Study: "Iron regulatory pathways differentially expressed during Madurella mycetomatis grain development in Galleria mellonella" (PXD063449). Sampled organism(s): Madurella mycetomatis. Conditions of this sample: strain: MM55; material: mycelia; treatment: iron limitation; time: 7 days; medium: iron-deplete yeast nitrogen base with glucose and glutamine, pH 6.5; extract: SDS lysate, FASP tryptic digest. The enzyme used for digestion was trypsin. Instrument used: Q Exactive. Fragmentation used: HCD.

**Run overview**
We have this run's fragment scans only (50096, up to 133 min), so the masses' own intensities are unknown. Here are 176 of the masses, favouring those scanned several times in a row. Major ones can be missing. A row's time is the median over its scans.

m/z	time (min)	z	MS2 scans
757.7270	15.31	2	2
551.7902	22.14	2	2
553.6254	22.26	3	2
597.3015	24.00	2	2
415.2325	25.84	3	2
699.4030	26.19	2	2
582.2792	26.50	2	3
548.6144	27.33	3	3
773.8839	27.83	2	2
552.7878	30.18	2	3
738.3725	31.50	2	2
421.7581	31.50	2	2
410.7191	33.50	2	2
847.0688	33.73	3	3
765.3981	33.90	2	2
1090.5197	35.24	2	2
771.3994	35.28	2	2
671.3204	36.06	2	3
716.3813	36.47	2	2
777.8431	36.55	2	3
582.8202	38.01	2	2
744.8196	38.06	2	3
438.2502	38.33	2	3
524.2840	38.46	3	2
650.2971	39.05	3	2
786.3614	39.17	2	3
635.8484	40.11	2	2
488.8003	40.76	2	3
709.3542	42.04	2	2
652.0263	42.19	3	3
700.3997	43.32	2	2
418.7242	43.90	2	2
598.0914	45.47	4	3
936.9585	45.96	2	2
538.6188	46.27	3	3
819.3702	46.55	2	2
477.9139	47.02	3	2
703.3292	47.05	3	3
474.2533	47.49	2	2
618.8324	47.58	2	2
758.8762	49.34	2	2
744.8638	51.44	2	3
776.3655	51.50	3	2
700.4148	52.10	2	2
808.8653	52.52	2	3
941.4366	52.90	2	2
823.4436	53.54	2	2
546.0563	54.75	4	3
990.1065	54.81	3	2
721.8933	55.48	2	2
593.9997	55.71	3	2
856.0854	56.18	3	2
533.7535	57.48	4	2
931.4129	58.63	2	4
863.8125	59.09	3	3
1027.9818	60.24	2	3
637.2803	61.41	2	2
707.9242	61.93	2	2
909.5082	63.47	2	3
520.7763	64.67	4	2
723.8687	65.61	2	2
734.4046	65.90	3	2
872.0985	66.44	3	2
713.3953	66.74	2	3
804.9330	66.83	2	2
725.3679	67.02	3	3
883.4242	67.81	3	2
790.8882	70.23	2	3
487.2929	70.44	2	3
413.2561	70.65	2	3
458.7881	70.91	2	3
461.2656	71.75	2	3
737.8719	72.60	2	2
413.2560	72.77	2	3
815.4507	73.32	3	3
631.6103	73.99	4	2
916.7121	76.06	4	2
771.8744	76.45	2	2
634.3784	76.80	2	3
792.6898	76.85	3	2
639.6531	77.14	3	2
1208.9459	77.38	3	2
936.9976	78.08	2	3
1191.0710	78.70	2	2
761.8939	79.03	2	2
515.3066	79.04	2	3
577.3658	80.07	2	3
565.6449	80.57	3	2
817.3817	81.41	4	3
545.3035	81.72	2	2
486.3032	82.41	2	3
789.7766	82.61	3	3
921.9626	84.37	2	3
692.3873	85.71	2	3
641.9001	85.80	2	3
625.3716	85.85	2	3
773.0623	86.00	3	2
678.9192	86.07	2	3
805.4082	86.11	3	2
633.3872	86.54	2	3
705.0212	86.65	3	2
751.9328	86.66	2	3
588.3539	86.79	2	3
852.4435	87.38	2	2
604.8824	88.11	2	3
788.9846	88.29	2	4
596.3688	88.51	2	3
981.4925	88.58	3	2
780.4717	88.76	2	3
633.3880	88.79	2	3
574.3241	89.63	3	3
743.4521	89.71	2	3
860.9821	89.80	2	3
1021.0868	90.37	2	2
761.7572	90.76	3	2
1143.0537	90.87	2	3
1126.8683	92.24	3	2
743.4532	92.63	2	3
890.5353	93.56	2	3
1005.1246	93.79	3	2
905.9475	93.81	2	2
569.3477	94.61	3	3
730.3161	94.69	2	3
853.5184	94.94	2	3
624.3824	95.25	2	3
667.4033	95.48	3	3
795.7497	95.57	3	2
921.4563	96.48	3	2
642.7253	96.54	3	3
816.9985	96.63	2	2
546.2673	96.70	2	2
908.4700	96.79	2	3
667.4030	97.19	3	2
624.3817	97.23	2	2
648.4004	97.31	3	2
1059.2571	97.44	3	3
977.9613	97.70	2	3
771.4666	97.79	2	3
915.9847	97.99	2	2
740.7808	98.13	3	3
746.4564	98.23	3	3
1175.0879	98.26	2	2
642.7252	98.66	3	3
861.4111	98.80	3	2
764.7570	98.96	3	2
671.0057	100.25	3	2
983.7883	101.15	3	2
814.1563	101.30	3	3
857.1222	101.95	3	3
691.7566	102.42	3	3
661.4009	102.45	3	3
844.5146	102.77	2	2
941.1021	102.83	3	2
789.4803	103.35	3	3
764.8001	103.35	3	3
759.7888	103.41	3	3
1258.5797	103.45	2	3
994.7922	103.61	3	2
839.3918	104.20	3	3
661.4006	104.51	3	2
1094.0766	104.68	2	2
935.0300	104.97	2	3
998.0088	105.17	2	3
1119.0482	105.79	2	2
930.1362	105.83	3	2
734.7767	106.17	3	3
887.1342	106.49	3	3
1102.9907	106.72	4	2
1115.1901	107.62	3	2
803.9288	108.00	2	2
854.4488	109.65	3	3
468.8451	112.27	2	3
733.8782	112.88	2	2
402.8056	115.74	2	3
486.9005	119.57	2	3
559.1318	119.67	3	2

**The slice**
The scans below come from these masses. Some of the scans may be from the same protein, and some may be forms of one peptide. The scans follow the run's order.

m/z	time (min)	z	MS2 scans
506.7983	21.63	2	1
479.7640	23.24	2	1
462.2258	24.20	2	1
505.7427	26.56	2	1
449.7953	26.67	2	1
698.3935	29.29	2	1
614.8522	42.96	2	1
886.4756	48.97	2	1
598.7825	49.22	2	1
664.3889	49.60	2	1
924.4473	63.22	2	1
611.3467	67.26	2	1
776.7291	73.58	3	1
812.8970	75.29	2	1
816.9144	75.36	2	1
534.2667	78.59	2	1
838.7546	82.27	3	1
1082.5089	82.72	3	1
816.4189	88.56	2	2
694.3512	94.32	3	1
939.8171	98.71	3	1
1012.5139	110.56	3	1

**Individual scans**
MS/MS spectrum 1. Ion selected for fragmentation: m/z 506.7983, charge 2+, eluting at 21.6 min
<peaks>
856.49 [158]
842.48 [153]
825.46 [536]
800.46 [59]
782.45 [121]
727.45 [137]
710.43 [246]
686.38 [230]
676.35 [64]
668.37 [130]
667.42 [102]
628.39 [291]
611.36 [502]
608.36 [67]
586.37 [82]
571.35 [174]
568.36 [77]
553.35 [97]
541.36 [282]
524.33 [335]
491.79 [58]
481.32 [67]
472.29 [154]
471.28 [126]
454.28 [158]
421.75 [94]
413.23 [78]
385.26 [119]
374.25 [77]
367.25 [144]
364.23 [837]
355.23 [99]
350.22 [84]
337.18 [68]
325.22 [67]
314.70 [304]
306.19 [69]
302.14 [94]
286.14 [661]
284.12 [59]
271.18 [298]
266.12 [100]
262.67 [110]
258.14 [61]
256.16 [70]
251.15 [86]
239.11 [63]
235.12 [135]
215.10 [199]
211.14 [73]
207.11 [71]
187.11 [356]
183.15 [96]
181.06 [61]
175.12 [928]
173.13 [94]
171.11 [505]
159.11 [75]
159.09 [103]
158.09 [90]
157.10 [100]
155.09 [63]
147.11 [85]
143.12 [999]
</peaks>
Annotated peaks:
ion	m/z
y1	175.12
y4	541.36
y4 2+	271.18
y5	628.39
y5 2+	314.70
y6	727.45
y6 2+	364.23
y7	842.48
y7 2+	421.75
y8 2+	471.28
b2	171.11
b3	286.14
y1-NH3	158.09
y4-NH3	524.33
y4-NH3 2+	262.67
y5-NH3	611.36
y5-NH3 2+	306.19
y6-NH3	710.43
y6-H2O 2+	355.23
y7-NH3	825.46
y7-NH3 2+	413.23
a2	143.12
a3	258.14
int VS-CO	159.11
int PL-CO	183.15
int VS	187.11
int PL	211.14
int VD	215.10
int DVS-H2O	284.12
int DVS	302.14
int PLR	367.25
int SPLR	454.28
What it could be:
#1 AVDVSPLRR: 0.99
Protein: Small ribosomal subunit protein uS7 domain-containing protein (MMYC01_202286, A0A175W8X0)

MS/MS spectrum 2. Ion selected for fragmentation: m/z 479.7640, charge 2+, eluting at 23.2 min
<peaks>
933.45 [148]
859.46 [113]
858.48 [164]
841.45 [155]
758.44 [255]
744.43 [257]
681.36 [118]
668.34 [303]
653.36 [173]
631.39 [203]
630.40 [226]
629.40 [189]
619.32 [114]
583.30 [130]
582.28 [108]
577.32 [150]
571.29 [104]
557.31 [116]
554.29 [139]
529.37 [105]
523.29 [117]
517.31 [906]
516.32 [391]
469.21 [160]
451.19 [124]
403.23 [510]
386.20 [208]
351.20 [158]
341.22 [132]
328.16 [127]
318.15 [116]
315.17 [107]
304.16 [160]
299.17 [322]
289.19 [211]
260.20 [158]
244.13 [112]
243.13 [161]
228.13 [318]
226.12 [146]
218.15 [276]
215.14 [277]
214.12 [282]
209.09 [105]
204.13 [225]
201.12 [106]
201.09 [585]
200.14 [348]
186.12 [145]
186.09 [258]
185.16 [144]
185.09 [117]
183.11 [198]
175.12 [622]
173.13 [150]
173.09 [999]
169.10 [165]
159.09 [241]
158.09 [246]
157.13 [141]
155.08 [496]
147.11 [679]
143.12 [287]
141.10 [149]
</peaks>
Annotated peaks:
ion	m/z
y1	147.11
y2	218.15
y3	289.19
y4	403.23
y5	516.32
y6	629.40
y7	758.44
b2	201.09
y2-H2O	200.14
y2-NH3	201.12
y4-NH3	386.20
a2	173.09
int INA	299.17
int LIN	341.22
What it could be:
#1 AEELINAAK: 0.95
Protein: Small ribosomal subunit protein uS7 domain-containing protein (MMYC01_202286, A0A175W8X0)

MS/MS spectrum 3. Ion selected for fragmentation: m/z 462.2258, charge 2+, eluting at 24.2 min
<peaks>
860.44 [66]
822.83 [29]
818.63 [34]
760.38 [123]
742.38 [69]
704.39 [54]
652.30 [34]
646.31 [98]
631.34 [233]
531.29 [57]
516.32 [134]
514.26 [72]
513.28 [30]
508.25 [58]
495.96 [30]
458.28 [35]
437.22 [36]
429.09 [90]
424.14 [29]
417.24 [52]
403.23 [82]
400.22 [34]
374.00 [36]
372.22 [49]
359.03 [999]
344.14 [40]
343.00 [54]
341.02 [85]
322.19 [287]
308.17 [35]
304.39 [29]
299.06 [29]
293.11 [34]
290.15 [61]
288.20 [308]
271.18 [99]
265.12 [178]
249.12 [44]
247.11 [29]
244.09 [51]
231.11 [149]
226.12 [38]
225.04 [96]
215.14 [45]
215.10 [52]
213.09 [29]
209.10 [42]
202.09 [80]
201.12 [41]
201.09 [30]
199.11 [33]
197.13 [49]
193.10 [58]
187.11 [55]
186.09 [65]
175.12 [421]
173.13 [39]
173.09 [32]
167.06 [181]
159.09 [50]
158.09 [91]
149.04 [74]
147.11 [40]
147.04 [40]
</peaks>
Annotated peaks:
ion	m/z
y1	175.12
y2	288.20
y3	417.24
y4	516.32
y5	631.34
y6	760.38
b2	293.11
y1-NH3	158.09
y2-NH3	271.18
y6-H2O	742.38
a2	265.12
int EDV	344.14
What it could be:
#1 YEDVEIR: 0.99
Protein: Small ribosomal subunit protein uS7 domain-containing protein (MMYC01_202286, A0A175W8X0)

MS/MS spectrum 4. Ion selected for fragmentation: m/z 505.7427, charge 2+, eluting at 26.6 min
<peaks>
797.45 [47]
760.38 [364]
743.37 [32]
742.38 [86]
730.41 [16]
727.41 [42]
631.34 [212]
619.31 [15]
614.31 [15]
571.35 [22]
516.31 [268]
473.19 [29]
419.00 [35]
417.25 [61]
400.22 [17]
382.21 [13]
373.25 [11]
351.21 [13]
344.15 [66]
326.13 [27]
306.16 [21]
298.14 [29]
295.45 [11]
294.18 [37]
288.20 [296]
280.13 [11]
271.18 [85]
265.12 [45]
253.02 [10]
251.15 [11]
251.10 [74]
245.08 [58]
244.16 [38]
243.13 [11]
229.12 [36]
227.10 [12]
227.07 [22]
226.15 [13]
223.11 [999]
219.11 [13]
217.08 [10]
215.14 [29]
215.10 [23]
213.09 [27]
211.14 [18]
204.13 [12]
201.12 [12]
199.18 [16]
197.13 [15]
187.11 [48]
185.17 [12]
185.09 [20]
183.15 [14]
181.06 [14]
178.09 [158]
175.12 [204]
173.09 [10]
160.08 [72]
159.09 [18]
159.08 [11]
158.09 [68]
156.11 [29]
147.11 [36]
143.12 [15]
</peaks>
Compared with scan 3, this peptide measures about 87.03 Da heavier. Shared peaks include scan 3's y1, y2, y3, y4, y5 and y6.
Annotated peaks:
ion	m/z
y1	175.12
y2	288.20
y3	417.25
y4	516.31
y5	631.34
y6	760.38
b2	251.10
y1-NH3	158.09
y2-NH3	271.18
y3-NH3	400.22
y5-NH3	614.31
y6-H2O	742.38
a2	223.11
int DV-CO	187.11
int VE-CO	201.12
int DV	215.10
int EI-CO	215.14
int ED-CO	217.08
int ED-H2O	227.07
int VE	229.12
int EI	243.13
int ED	245.08
int EDV-H2O	326.13
int EDV	344.15
int EDVE	473.19
What it could be:
#1 SYEDVEIR: 0.99
Protein: Small ribosomal subunit protein uS7 domain-containing protein (MMYC01_202286, A0A175W8X0)

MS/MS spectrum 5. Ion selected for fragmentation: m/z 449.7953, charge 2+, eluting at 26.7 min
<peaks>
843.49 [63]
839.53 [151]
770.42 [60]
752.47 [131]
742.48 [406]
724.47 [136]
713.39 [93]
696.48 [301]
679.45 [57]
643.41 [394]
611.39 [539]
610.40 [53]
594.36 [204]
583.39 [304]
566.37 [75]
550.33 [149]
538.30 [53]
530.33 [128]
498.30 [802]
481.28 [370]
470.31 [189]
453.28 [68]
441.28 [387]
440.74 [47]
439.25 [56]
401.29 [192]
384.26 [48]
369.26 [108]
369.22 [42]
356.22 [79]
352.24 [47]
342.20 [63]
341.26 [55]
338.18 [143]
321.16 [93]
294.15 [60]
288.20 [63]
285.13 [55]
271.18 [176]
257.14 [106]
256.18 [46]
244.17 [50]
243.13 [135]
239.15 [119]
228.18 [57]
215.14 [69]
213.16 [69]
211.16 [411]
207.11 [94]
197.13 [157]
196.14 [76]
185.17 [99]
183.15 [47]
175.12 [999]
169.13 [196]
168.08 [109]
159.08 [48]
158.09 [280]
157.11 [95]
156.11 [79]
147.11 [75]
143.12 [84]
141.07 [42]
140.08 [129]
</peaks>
Annotated peaks:
ion	m/z
y1	175.12
y2	288.20
y3	401.29
y4	530.33
y5	643.41
y6	742.48
b2	256.18
b3	369.26
b4	498.30
b5	611.39
b6	724.47
y1-H2O	157.11
y1-NH3	158.09
y2-NH3	271.18
y3-NH3	384.26
b2-NH3	239.15
b3-NH3	352.24
b4-NH3	481.28
b5-NH3	594.36
a2	228.18
a3	341.26
a4	470.31
a5	583.39
a6	696.48
prec-NH3 2+	441.28
int VL-CO	185.17
int VL	213.16
int LE-CO	215.14
int LE	243.13
int VLE	342.20
int LEL	356.22
What it could be:
#1 RVLELLR: 0.60
#2 RVELLLR: 0.15

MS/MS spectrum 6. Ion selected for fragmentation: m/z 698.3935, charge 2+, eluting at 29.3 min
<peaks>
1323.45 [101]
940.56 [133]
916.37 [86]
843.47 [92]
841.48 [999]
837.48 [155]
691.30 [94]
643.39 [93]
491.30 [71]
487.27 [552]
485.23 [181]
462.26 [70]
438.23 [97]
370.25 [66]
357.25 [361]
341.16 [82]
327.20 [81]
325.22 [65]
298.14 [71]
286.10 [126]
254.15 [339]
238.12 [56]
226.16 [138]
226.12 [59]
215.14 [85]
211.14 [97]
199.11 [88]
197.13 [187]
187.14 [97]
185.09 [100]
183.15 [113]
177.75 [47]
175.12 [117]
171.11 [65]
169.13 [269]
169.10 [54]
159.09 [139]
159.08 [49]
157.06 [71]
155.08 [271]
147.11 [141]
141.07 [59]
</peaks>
Annotated peaks:
ion	m/z
y1	147.11
y3	357.25
y6	643.39
y8	841.48
y9	940.56
y9-NH3 2+	462.26
b2-H2O	185.09
b5-H2O	438.23
int GPV	254.15
int PTTGQ	485.23
What it could be:
#1 TTGPVVPTTGQPIK: 0.90
Protein: DNA-directed RNA polymerase subunit beta (MMYC01_202600, A0A175WAK5)

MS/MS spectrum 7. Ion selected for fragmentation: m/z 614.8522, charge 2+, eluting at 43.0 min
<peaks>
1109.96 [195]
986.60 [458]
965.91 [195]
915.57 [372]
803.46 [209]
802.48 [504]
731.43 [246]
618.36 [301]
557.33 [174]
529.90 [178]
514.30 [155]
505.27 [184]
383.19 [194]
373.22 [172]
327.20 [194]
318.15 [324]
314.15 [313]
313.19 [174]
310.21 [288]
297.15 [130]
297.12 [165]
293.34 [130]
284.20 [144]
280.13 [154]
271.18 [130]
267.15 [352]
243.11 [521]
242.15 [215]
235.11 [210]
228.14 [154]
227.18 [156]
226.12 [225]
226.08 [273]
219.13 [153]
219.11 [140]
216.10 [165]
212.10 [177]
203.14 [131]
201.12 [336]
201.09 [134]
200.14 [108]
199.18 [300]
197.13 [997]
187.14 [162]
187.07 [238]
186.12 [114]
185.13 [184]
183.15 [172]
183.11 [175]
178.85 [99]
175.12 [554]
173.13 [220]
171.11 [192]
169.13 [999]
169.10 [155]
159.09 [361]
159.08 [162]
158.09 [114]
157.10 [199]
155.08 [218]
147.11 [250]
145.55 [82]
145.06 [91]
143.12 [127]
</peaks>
Annotated peaks:
ion	m/z
y1	175.12
y5	505.27
y6	618.36
y7	731.43
y8	802.48
y9	915.57
y10	986.60
b2	243.11
b3	314.15
y1-NH3	158.09
b2-NH3	226.08
b3-NH3	297.12
int QAI	313.19
What it could be:
#1 NQAIALLTTGAR: 0.99
Protein: Small ribosomal subunit protein uS7 domain-containing protein (MMYC01_202286, A0A175W8X0)

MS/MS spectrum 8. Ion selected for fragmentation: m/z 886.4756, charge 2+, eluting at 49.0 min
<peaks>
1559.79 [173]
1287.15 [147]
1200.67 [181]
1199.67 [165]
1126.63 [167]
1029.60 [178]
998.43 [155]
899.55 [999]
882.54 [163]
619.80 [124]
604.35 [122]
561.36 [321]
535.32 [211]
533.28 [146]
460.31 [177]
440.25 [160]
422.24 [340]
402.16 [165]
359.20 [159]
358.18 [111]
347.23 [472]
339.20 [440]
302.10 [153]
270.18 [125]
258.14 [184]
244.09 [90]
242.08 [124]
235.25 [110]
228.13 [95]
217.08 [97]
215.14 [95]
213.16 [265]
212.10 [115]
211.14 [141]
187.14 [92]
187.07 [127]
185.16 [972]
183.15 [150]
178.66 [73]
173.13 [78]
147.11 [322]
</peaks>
Annotated peaks:
ion	m/z
y1	147.11
y3	347.23
y4	460.31
y5	561.36
y8	899.55
y11	1199.67
y15	1559.79
b2	213.16
b3	270.18
y8-NH3	882.54
b4-H2O	339.20
a2	185.16
int PL-CO	183.15
int TI-CO	187.14
int PL	211.14
int TI	215.14
int DT	217.08
int NE	244.09
int IGS	258.14
int TGNE	402.16
int PLQT	440.25
y11 isotope	1200.67
What it could be:
#1 VIGSDTGNEPLQTISIK: 0.99
Protein: DNA-directed RNA polymerase subunit beta (MMYC01_202600, A0A175WAK5)

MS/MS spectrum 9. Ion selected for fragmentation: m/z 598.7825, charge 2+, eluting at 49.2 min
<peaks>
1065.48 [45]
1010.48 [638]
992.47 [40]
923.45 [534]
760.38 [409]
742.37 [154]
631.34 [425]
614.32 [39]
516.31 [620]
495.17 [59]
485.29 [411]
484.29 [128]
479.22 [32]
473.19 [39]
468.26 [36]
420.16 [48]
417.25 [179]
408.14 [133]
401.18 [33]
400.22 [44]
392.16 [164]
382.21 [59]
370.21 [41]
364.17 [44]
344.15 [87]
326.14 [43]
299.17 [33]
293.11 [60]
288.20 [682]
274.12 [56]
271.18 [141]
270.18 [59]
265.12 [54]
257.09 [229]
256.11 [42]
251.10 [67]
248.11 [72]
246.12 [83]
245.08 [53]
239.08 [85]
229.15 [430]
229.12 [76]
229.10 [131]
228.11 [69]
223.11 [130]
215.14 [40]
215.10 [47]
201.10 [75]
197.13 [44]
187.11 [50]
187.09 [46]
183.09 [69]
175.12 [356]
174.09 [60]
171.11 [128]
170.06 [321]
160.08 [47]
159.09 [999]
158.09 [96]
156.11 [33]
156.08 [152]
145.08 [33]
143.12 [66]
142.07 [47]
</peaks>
Against scan 4, the neutral mass is about 186.08 Da heavier. The peaks in common include scan 4's y1, y2, y3, y4, y5 and y6.
Annotated peaks:
ion	m/z
y1	175.12
y2	288.20
y3	417.25
y4	516.31
y5	631.34
y6	760.38
y7	923.45
y8	1010.48
b2	274.12
y1-NH3	158.09
y2-NH3	271.18
y3-NH3	400.22
y5-NH3	614.32
y6-H2O	742.37
y8-H2O	992.47
b2-H2O	256.11
a2	246.12
int DV-CO	187.11
int DV	215.10
int SY-CO	223.11
int VE	229.12
int ED	245.08
int SY	251.10
int YE-CO	265.12
int YE	293.11
int EDV-H2O	326.14
int EDV	344.15
int YED	408.14
int EDVE	473.19
int SYED	495.17
immonium W	159.09
What it could be:
#1 WSYEDVEIR: 0.99
Protein: Small ribosomal subunit protein uS7 domain-containing protein (MMYC01_202286, A0A175W8X0)

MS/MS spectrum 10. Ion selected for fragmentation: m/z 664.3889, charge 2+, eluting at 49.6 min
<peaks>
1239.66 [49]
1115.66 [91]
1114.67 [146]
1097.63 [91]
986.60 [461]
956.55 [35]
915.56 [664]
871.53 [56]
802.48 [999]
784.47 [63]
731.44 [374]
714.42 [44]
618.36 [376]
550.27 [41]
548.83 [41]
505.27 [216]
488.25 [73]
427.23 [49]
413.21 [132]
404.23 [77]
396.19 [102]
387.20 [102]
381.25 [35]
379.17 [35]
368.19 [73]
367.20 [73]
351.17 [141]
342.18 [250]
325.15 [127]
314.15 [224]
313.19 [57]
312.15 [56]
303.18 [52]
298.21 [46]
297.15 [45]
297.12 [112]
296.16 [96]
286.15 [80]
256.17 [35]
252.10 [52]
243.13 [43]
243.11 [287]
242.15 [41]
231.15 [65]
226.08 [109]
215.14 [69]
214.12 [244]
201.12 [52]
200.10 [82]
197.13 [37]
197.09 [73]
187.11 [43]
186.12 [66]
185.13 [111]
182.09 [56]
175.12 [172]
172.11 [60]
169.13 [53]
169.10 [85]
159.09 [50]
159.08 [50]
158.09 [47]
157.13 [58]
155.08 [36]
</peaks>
Compared with scan 7, this peptide measures about 99.07 Da heavier. The peaks in common include scan 7's y1, y5, y6, y7, y8, y9 and y10. Shifted by that mass: that scan's b2 to 342.18 (b3 here), b3 to 413.21 (b4 here).
Annotated peaks:
ion	m/z
y1	175.12
y3	303.18
y4	404.23
y5	505.27
y6	618.36
y7	731.44
y8	802.48
y9	915.56
y10	986.60
b2	214.12
b3	342.18
b4	413.21
y1-NH3	158.09
y3-NH3	286.15
y4-NH3	387.20
y5-NH3	488.25
y7-NH3	714.42
y8-H2O	784.47
y11-NH3	1097.63
y11-H2O 2+	548.83
b2-NH3	197.09
b3-NH3	325.15
b4-NH3	396.19
a2	186.12
int AI-CO	157.13
int TG	159.08
int QA-CO	172.11
int AI	185.13
int LT-H2O	197.13
int QA	200.10
int LT	215.14
int NQ	243.11
int AIA	256.17
int IAL	298.21
int QAI	313.19
int NQA	314.15
int NQAI	427.23
What it could be:
#1 VNQAIALLTTGAR: 0.99
Protein: Small ribosomal subunit protein uS7 domain-containing protein (MMYC01_202286, A0A175W8X0)

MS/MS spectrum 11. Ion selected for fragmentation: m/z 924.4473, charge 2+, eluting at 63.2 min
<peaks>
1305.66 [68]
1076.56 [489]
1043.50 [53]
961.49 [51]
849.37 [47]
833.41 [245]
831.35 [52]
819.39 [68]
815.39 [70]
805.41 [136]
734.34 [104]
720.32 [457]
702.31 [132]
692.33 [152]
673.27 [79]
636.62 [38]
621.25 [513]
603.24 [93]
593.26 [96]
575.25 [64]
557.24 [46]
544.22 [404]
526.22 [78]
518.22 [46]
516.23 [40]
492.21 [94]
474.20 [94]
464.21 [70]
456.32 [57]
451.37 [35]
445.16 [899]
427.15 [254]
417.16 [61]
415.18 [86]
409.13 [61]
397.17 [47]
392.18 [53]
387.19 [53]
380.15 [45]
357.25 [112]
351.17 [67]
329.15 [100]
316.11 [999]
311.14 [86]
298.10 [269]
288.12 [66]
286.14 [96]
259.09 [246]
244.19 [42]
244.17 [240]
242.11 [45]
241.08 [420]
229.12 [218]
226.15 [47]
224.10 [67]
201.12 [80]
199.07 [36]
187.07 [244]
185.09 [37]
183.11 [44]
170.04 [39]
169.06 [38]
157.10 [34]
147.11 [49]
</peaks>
Annotated peaks:
ion	m/z
y1	147.11
y2	244.17
y3	357.25
y4	456.32
y10	1076.56
b2	259.09
b3	316.11
b4	445.16
b5	544.22
b6	673.27
y2-H2O	226.15
y9-H2O	961.49
b2-H2O	241.08
b3-H2O	298.10
b4-H2O	427.15
b5-H2O	526.22
a3	288.12
a4	417.16
a5	516.23
int PS-CO	157.10
int EG-H2O	169.06
int PS	185.09
int EG	187.07
int EV-CO	201.12
int PSG-H2O	224.10
int EV	229.12
int PSG	242.11
int GEV	286.14
int PSGS	329.15
int SYE	380.15
int YEV	392.18
int EGEV	415.18
int PSGSY	492.21
int PSGSYE	621.25
What it could be:
#1 (+42.01)-SEGEVEVPSGSYEVLPK: 0.99
Protein: Small ribosomal subunit protein uS7 domain-containing protein (MMYC01_202286, A0A175W8X0)

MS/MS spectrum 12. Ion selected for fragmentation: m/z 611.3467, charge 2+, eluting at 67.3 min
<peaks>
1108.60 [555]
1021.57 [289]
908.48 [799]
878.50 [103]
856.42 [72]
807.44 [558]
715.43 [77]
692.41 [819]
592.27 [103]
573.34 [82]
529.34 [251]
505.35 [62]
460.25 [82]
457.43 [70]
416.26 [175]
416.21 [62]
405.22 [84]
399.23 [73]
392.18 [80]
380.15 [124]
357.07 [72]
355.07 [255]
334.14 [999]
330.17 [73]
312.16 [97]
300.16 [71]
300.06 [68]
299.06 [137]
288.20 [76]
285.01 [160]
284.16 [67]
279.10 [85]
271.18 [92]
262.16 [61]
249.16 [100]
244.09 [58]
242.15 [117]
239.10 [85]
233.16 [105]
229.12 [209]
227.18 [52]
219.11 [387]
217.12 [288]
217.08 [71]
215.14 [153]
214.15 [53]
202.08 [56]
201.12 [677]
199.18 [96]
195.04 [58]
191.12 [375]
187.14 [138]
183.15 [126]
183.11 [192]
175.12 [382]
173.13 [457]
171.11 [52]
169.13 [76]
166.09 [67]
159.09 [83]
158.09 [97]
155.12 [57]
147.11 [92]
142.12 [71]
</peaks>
Annotated peaks:
ion	m/z
y1	175.12
y2	288.20
y3	416.26
y4	529.34
y5	692.41
y6	807.44
y7	908.48
y8	1021.57
y9	1108.60
b2	201.12
y1-NH3	158.09
y2-NH3	271.18
y3-NH3	399.23
b2-H2O	183.11
a2	173.13
int LT-CO	187.14
int IQ-CO	214.15
int LT	215.14
int TD	217.08
int IQ	242.15
int DY	279.10
int LTD-H2O	312.16
int LTD	330.17
int TDY	380.15
int DYI	392.18
int YIQ	405.22
What it could be:
#1 ISLTDYIQIR: 0.99
Protein: Small ribosomal subunit protein uS7 domain-containing protein (MMYC01_202286, A0A175W8X0)

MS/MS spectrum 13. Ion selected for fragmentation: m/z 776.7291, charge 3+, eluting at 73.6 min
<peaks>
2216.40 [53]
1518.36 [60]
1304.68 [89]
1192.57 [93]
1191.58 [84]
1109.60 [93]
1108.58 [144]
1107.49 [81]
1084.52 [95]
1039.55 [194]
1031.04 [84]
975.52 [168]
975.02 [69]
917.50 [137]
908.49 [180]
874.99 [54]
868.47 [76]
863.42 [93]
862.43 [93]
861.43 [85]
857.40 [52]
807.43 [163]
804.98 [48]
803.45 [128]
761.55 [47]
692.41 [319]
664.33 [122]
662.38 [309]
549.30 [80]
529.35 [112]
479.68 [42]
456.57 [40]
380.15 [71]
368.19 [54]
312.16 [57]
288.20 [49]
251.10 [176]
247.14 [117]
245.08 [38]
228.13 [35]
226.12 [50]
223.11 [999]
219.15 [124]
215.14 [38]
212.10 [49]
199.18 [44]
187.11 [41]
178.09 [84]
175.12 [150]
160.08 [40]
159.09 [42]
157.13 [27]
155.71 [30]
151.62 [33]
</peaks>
Against scan 12, the neutral mass is about 1106.49 Da heavier. The peaks in common include that scan's y1, y2, y4, y5, y6, y7 and y9.
Annotated peaks:
ion	m/z
y1	175.12
y2	288.20
y4	529.35
y5	692.41
y6	807.43
y7	908.49
y9	1108.58
y13 2+	803.45
y15 2+	917.50
y16 2+	975.02
y17 2+	1039.55
b2	251.10
b3	380.15
b9	1107.49
y17-NH3 2+	1031.04
a2	223.11
int LT	215.14
int ED	245.08
What it could be:
#1 SYEDVEIRDISLTDYIQIR: 0.99
Protein: Small ribosomal subunit protein uS7 domain-containing protein (MMYC01_202286, A0A175W8X0)

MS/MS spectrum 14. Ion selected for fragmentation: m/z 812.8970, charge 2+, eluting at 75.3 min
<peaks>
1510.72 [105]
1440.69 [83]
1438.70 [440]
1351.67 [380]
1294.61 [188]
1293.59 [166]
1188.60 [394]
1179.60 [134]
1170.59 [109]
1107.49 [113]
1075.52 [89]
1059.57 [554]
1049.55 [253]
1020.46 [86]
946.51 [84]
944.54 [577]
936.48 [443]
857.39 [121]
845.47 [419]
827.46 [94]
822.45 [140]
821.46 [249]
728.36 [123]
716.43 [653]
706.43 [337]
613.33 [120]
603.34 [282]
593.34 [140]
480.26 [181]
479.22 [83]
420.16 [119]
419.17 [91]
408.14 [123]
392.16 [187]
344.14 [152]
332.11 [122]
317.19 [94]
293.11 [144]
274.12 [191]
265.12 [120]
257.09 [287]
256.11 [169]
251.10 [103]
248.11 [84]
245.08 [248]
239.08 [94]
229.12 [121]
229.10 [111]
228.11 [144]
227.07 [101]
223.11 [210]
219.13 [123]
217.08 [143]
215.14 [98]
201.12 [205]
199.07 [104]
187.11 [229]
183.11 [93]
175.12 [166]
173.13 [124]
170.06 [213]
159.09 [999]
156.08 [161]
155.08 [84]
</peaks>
Compared with scan 9, this peptide measures about 428.23 Da heavier. Recurring here: scan 9's b2. Shifted by that mass: that scan's y1 to 603.34 (y5 here), y2 to 716.43 (y6 here), y3 to 845.47 (y7 here), y4 to 944.54 (y8 here), y5 to 1059.57 (y9 here).
Annotated peaks:
ion	m/z
y2	219.13
y5	603.34
y6	716.43
y7	845.47
y8	944.54
y9	1059.57
y10	1188.60
y11	1351.67
y12	1438.70
b2	274.12
y2-H2O	201.12
y7-H2O	827.46
y10-H2O	1170.59
b2-H2O	256.11
b3-H2O	419.17
int ED-CO	217.08
int SY-CO	223.11
int ED-H2O	227.07
int VE	229.12
int ED	245.08
int SY	251.10
int YE-CO	265.12
int YE	293.11
int EDV	344.14
int YED	408.14
immonium W	159.09
What it could be:
#1 WSYEDVEIRDISL: 0.99
Protein: Small ribosomal subunit protein uS7 domain-containing protein (MMYC01_202286, A0A175W8X0)

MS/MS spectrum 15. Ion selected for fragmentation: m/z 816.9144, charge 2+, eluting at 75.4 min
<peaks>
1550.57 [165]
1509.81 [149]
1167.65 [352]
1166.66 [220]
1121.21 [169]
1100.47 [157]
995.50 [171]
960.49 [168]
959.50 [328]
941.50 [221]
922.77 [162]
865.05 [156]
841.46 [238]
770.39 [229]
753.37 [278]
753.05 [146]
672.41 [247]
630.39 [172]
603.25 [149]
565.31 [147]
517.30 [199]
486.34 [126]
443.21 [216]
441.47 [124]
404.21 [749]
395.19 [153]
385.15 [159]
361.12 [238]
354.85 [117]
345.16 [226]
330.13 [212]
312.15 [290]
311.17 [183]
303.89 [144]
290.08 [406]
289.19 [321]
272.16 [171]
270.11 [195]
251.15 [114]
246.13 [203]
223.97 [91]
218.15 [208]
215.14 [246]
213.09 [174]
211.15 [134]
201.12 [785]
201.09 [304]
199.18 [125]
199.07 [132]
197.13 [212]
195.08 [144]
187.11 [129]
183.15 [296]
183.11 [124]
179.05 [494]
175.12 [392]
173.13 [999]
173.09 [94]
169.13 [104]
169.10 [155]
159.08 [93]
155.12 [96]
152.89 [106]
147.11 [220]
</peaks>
Relative to scan 2, this peptide measures about 674.30 Da heavier. Shared peaks include that scan's y1, y2 and y3.
Annotated peaks:
ion	m/z
y1	147.11
y2	218.15
y3	289.19
y4	404.21
y5	517.30
y6	630.39
y9	959.50
b2	201.12
b3	272.16
y9-H2O	941.50
b2-H2O	183.11
a2	173.13
int AEE	330.13
int C(+57.02)LA	345.16
int AEC(+57.02)	361.12
int LAEE	443.21
What it could be:
#1 SIAEC(+57.02)LAEELIN(+0.98)AAK: 0.99
Protein: Small ribosomal subunit protein uS7 domain-containing protein (MMYC01_202286, A0A175W8X0)

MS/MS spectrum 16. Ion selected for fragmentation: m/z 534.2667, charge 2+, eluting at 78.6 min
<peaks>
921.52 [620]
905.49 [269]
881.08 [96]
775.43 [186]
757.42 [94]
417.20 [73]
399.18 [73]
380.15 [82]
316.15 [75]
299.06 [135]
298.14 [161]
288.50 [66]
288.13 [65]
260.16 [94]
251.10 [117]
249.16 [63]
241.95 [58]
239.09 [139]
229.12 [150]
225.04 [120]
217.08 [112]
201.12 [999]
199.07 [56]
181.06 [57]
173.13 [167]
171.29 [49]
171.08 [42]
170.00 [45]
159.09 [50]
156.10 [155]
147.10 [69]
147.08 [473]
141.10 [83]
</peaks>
Annotated peaks:
ion	m/z
y1	147.08
y2	260.16
b2	229.12
b3	316.15
b3-H2O	298.14
a2	201.12
int TDY	380.15
int SLTD	417.20
What it could be:
#1 DISLTDYIQ: 0.95
Protein: Small ribosomal subunit protein uS7 domain-containing protein (MMYC01_202286, A0A175W8X0)

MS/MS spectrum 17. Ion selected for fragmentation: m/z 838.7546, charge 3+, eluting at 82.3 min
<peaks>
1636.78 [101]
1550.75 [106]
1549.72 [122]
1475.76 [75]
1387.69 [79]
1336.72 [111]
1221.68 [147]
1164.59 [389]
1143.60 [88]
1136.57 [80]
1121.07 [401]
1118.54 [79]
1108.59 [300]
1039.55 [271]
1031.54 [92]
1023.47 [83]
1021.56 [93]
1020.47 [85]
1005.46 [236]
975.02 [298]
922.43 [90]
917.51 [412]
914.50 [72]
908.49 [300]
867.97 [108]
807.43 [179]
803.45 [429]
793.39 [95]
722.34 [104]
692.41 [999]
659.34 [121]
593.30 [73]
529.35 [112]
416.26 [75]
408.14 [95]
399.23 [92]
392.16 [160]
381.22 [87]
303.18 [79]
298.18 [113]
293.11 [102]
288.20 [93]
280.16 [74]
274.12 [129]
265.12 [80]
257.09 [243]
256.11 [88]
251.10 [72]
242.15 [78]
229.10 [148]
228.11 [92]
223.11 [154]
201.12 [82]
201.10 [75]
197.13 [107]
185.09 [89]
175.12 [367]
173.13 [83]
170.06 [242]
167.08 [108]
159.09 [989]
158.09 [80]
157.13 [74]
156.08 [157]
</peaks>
Relative to scan 13, this peptide measures about 186.08 Da heavier. Recurring here: scan 13's y5, y6, y7, y9, y13 2+, y15 2+, y16 2+ and y17 2+.
Annotated peaks:
ion	m/z
y1	175.12
y2	288.20
y3	416.26
y4	529.35
y5	692.41
y6	807.43
y7	908.49
y8	1021.56
y9	1108.59
y10	1221.68
y11	1336.72
y13 2+	803.45
y14 2+	867.97
y15 2+	917.51
y16 2+	975.02
y17 2+	1039.55
y18 2+	1121.07
y19 2+	1164.59
b2	274.12
y1-NH3	158.09
y3-NH3	399.23
b2-H2O	256.11
int IS-CO	173.13
int IS	201.12
int SY-CO	223.11
int IQ	242.15
int SY	251.10
int YE-CO	265.12
int YE	293.11
int YED	408.14
immonium W	159.09
What it could be:
#1 WSYEDVEIRDISLTDYIQIR: 0.99
Protein: Small ribosomal subunit protein uS7 domain-containing protein (MMYC01_202286, A0A175W8X0)

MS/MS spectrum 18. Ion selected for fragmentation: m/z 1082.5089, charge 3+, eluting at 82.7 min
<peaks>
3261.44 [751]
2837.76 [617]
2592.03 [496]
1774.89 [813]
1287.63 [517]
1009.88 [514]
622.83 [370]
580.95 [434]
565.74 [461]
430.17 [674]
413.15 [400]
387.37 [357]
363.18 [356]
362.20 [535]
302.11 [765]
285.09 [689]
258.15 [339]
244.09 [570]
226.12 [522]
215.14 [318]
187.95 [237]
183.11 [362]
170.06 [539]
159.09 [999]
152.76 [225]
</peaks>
Annotated peaks: nothing assigned
What it could be: no confident match

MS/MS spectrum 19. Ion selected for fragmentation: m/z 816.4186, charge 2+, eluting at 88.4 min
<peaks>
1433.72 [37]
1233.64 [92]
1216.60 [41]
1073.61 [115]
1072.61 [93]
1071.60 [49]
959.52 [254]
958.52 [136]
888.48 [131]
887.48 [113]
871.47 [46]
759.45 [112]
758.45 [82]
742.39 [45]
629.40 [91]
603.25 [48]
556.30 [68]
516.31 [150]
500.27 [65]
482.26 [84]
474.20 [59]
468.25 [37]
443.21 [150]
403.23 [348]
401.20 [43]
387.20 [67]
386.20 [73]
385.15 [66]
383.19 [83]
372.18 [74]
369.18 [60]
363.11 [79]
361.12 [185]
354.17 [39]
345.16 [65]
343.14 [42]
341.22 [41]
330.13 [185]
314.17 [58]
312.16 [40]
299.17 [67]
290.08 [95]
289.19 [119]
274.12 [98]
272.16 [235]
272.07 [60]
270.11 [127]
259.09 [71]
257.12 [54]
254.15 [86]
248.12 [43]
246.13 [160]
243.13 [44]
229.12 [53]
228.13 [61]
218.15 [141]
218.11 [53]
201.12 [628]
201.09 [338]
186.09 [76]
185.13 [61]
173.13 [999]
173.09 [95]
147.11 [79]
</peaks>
Relative to scan 15, the neutral mass is about 0.99 Da lighter. Shared peaks include scan 15's b2, b3, y1, y2 and y3. Shifted by that mass: that scan's y4 to 403.23, y5 to 516.31, y6 to 629.40, y9 to 958.52.
Annotated peaks:
ion	m/z
y1	147.11
y2	218.15
y3	289.19
y4	403.23
y5	516.31
y6	629.40
y7	758.45
y8	887.48
y9	958.52
y10	1071.60
b2	201.12
b3	272.16
b4	401.20
y4-NH3	386.20
b3-H2O	254.15
b4-H2O	383.19
a2	173.13
int AE-CO	173.09
int IA	185.13
int NA	186.09
int AE	201.09
int IN	228.13
int EL	243.13
int C(+57.02)L-CO	246.13
int NAA	257.12
int EE	259.09
int EC(+57.02)-H2O	272.07
int C(+57.02)L	274.12
int EC(+57.02)	290.08
int INA	299.17
int IAE	314.17
int AEE	330.13
int LIN	341.22
int C(+57.02)LA	345.16
int EEL-H2O	354.17
int AEC(+57.02)	361.12
int EEL	372.18
int LAEE	443.21
int IAEC(+57.02)	474.20
What it could be:
#1 SIAEC(+57.02)LAEELINAAK: 0.99
Protein: Small ribosomal subunit protein uS7 domain-containing protein (MMYC01_202286, A0A175W8X0)

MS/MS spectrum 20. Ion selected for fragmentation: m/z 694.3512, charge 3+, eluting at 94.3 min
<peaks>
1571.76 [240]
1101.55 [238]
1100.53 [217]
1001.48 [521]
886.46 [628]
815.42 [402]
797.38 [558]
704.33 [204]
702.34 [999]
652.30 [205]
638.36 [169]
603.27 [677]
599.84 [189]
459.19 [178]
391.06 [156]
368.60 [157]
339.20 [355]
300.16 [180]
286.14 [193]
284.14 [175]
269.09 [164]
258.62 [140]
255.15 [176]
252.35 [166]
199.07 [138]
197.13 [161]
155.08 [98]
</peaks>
Annotated peaks:
ion	m/z
y5	603.27
y6	702.34
y7	815.42
y8	886.46
y9	1001.48
b4	459.19
b7	797.38
y2-NH3	255.15
b2-H2O	199.07
b6-NH3	652.30
int GP	155.08
int AVD	286.14
int DAI	300.16
int PIQ	339.20
What it could be:
#1 TDQNPIQIAVDAIVNC(+57.02)GPR: 0.90
Protein: Small ribosomal subunit protein uS7 domain-containing protein (MMYC01_202286, A0A175W8X0)

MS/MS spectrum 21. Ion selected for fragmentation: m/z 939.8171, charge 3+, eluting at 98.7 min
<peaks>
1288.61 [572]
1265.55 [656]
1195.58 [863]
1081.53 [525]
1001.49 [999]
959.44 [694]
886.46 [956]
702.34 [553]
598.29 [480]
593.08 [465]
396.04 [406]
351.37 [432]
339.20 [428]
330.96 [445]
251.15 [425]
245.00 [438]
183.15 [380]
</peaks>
Against scan 20, the neutral mass is about 736.40 Da heavier. The peaks in common include that scan's y6, y8 and y9. Moved by the same mass: scan 20's b4 to 1195.58 (b10 here).
Annotated peaks:
ion	m/z
y6	702.34
y8	886.46
y9	1001.49
b9	1081.53
b10	1195.58
b10 2+	598.29
int IH	251.15
What it could be:
#1 EIIHLMTDQNPIQIAVDAIVNC(+57.02)GPR: 0.60
Protein: Small ribosomal subunit protein uS7 domain-containing protein (MMYC01_202286, A0A175W8X0), if the peptide is right

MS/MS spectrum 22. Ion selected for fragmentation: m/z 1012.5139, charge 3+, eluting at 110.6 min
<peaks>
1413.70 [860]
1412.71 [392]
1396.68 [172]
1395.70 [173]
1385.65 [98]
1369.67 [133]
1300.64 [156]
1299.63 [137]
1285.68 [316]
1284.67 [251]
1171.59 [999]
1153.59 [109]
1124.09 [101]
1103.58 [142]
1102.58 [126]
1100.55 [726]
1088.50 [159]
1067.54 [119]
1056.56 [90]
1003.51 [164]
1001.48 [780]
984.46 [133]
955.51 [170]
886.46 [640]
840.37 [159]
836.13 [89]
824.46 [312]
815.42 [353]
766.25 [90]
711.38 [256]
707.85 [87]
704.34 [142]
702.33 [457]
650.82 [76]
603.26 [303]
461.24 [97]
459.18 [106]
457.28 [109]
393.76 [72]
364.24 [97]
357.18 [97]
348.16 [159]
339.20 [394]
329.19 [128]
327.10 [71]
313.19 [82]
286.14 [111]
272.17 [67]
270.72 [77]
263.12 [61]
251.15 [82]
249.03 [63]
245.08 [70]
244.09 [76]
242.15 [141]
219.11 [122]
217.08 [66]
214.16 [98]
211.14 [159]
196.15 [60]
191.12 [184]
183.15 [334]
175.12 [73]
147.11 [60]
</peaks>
Relative to scan 20, the neutral mass is about 954.49 Da heavier. The peaks in common include scan 20's y5, y6, y7, y8 and y9. Shifted by that mass: that scan's b4 to 1413.70 (b12 here).
Annotated peaks:
ion	m/z
y1	175.12
y2	272.17
y3	329.19
y5	603.26
y6	702.33
y7	815.42
y8	886.46
y9	1001.48
y10	1100.55
y12	1284.67
y13	1412.71
b2	219.11
b3	348.16
b4	461.24
b6	711.38
b7	824.46
b8	955.51
b9	1056.56
b10	1171.59
b11	1299.63
b12	1413.70
y9-NH3	984.46
y13-NH3	1395.70
b10-H2O	1153.59
b12-NH3	1396.68
a2	191.12
int PI-CO	183.15
int PI	211.14
int IQ-CO	214.16
int TD	217.08
int IQ	242.15
int DQ	244.09
int IH	251.15
int AVD	286.14
int QIA	313.19
int PIQ	339.20
int AVDA	357.18
int TDQN	459.18
y12 isotope	1285.68
What it could be:
#1 AFEIIHLMTDQNPIQIAVDAIVNC(+57.02)GPR: 0.90
Protein: Small ribosomal subunit protein uS7 domain-containing protein (MMYC01_202286, A0A175W8X0)

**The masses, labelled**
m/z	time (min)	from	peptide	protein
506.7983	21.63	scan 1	AVDVSPLRR	Small ribosomal subunit protein uS7 domain-containing protein (A0A175W8X0)
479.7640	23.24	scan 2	AEELINAAK	Small ribosomal subunit protein uS7 domain-containing protein (A0A175W8X0)
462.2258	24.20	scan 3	YEDVEIR	Small ribosomal subunit protein uS7 domain-containing protein (A0A175W8X0)
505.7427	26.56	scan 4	SYEDVEIR	Small ribosomal subunit protein uS7 domain-containing protein (A0A175W8X0)
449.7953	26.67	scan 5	RVLELLR (uncertain)	-
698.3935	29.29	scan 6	TTGPVVPTTGQPIK	DNA-directed RNA polymerase subunit beta (A0A175WAK5)
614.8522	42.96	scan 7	NQAIALLTTGAR	Small ribosomal subunit protein uS7 domain-containing protein (A0A175W8X0)
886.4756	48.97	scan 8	VIGSDTGNEPLQTISIK	DNA-directed RNA polymerase subunit beta (A0A175WAK5)
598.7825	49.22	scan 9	WSYEDVEIR	Small ribosomal subunit protein uS7 domain-containing protein (A0A175W8X0)
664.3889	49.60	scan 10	VNQAIALLTTGAR	Small ribosomal subunit protein uS7 domain-containing protein (A0A175W8X0)
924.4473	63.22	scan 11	(+42.01)-SEGEVEVPSGSYEVLPK	Small ribosomal subunit protein uS7 domain-containing protein (A0A175W8X0)
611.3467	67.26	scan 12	ISLTDYIQIR	Small ribosomal subunit protein uS7 domain-containing protein (A0A175W8X0)
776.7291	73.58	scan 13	SYEDVEIRDISLTDYIQIR	Small ribosomal subunit protein uS7 domain-containing protein (A0A175W8X0)
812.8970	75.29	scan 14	WSYEDVEIRDISL	Small ribosomal subunit protein uS7 domain-containing protein (A0A175W8X0)
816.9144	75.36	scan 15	SIAEC(+57.02)LAEELIN(+0.98)AAK	Small ribosomal subunit protein uS7 domain-containing protein (A0A175W8X0)
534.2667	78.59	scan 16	DISLTDYIQ	Small ribosomal subunit protein uS7 domain-containing protein (A0A175W8X0)
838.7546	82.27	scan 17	WSYEDVEIRDISLTDYIQIR	Small ribosomal subunit protein uS7 domain-containing protein (A0A175W8X0)
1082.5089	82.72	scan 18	unknown	-
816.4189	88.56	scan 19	SIAEC(+57.02)LAEELINAAK	Small ribosomal subunit protein uS7 domain-containing protein (A0A175W8X0)
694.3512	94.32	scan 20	TDQNPIQIAVDAIVNC(+57.02)GPR	Small ribosomal subunit protein uS7 domain-containing protein (A0A175W8X0)
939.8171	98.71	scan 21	EIIHLMTDQNPIQIAVDAIVNC(+57.02)GPR (uncertain)	Small ribosomal subunit protein uS7 domain-containing protein (A0A175W8X0), if the peptide is right
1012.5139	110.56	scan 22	AFEIIHLMTDQNPIQIAVDAIVNC(+57.02)GPR	Small ribosomal subunit protein uS7 domain-containing protein (A0A175W8X0)

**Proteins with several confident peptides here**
- Scans 1, 2, 3, 4, 7, 9, 10, 11, 12, 13, 14, 15, 16, 17, 19, 20 and 22: 16 peptides of Small ribosomal subunit protein uS7 domain-containing protein (MMYC01_202286, A0A175W8X0). These scans cover residues 2-18, 33-52, 104-130, 146-167 and 176-190 of its 212 residues. Scan 21 may belong here too.
- Scans 6 and 8: 2 peptides of DNA-directed RNA polymerase subunit beta (MMYC01_202600, A0A175WAK5). These scans cover residues 900-916 and 1060-1073 of its 1234 residues.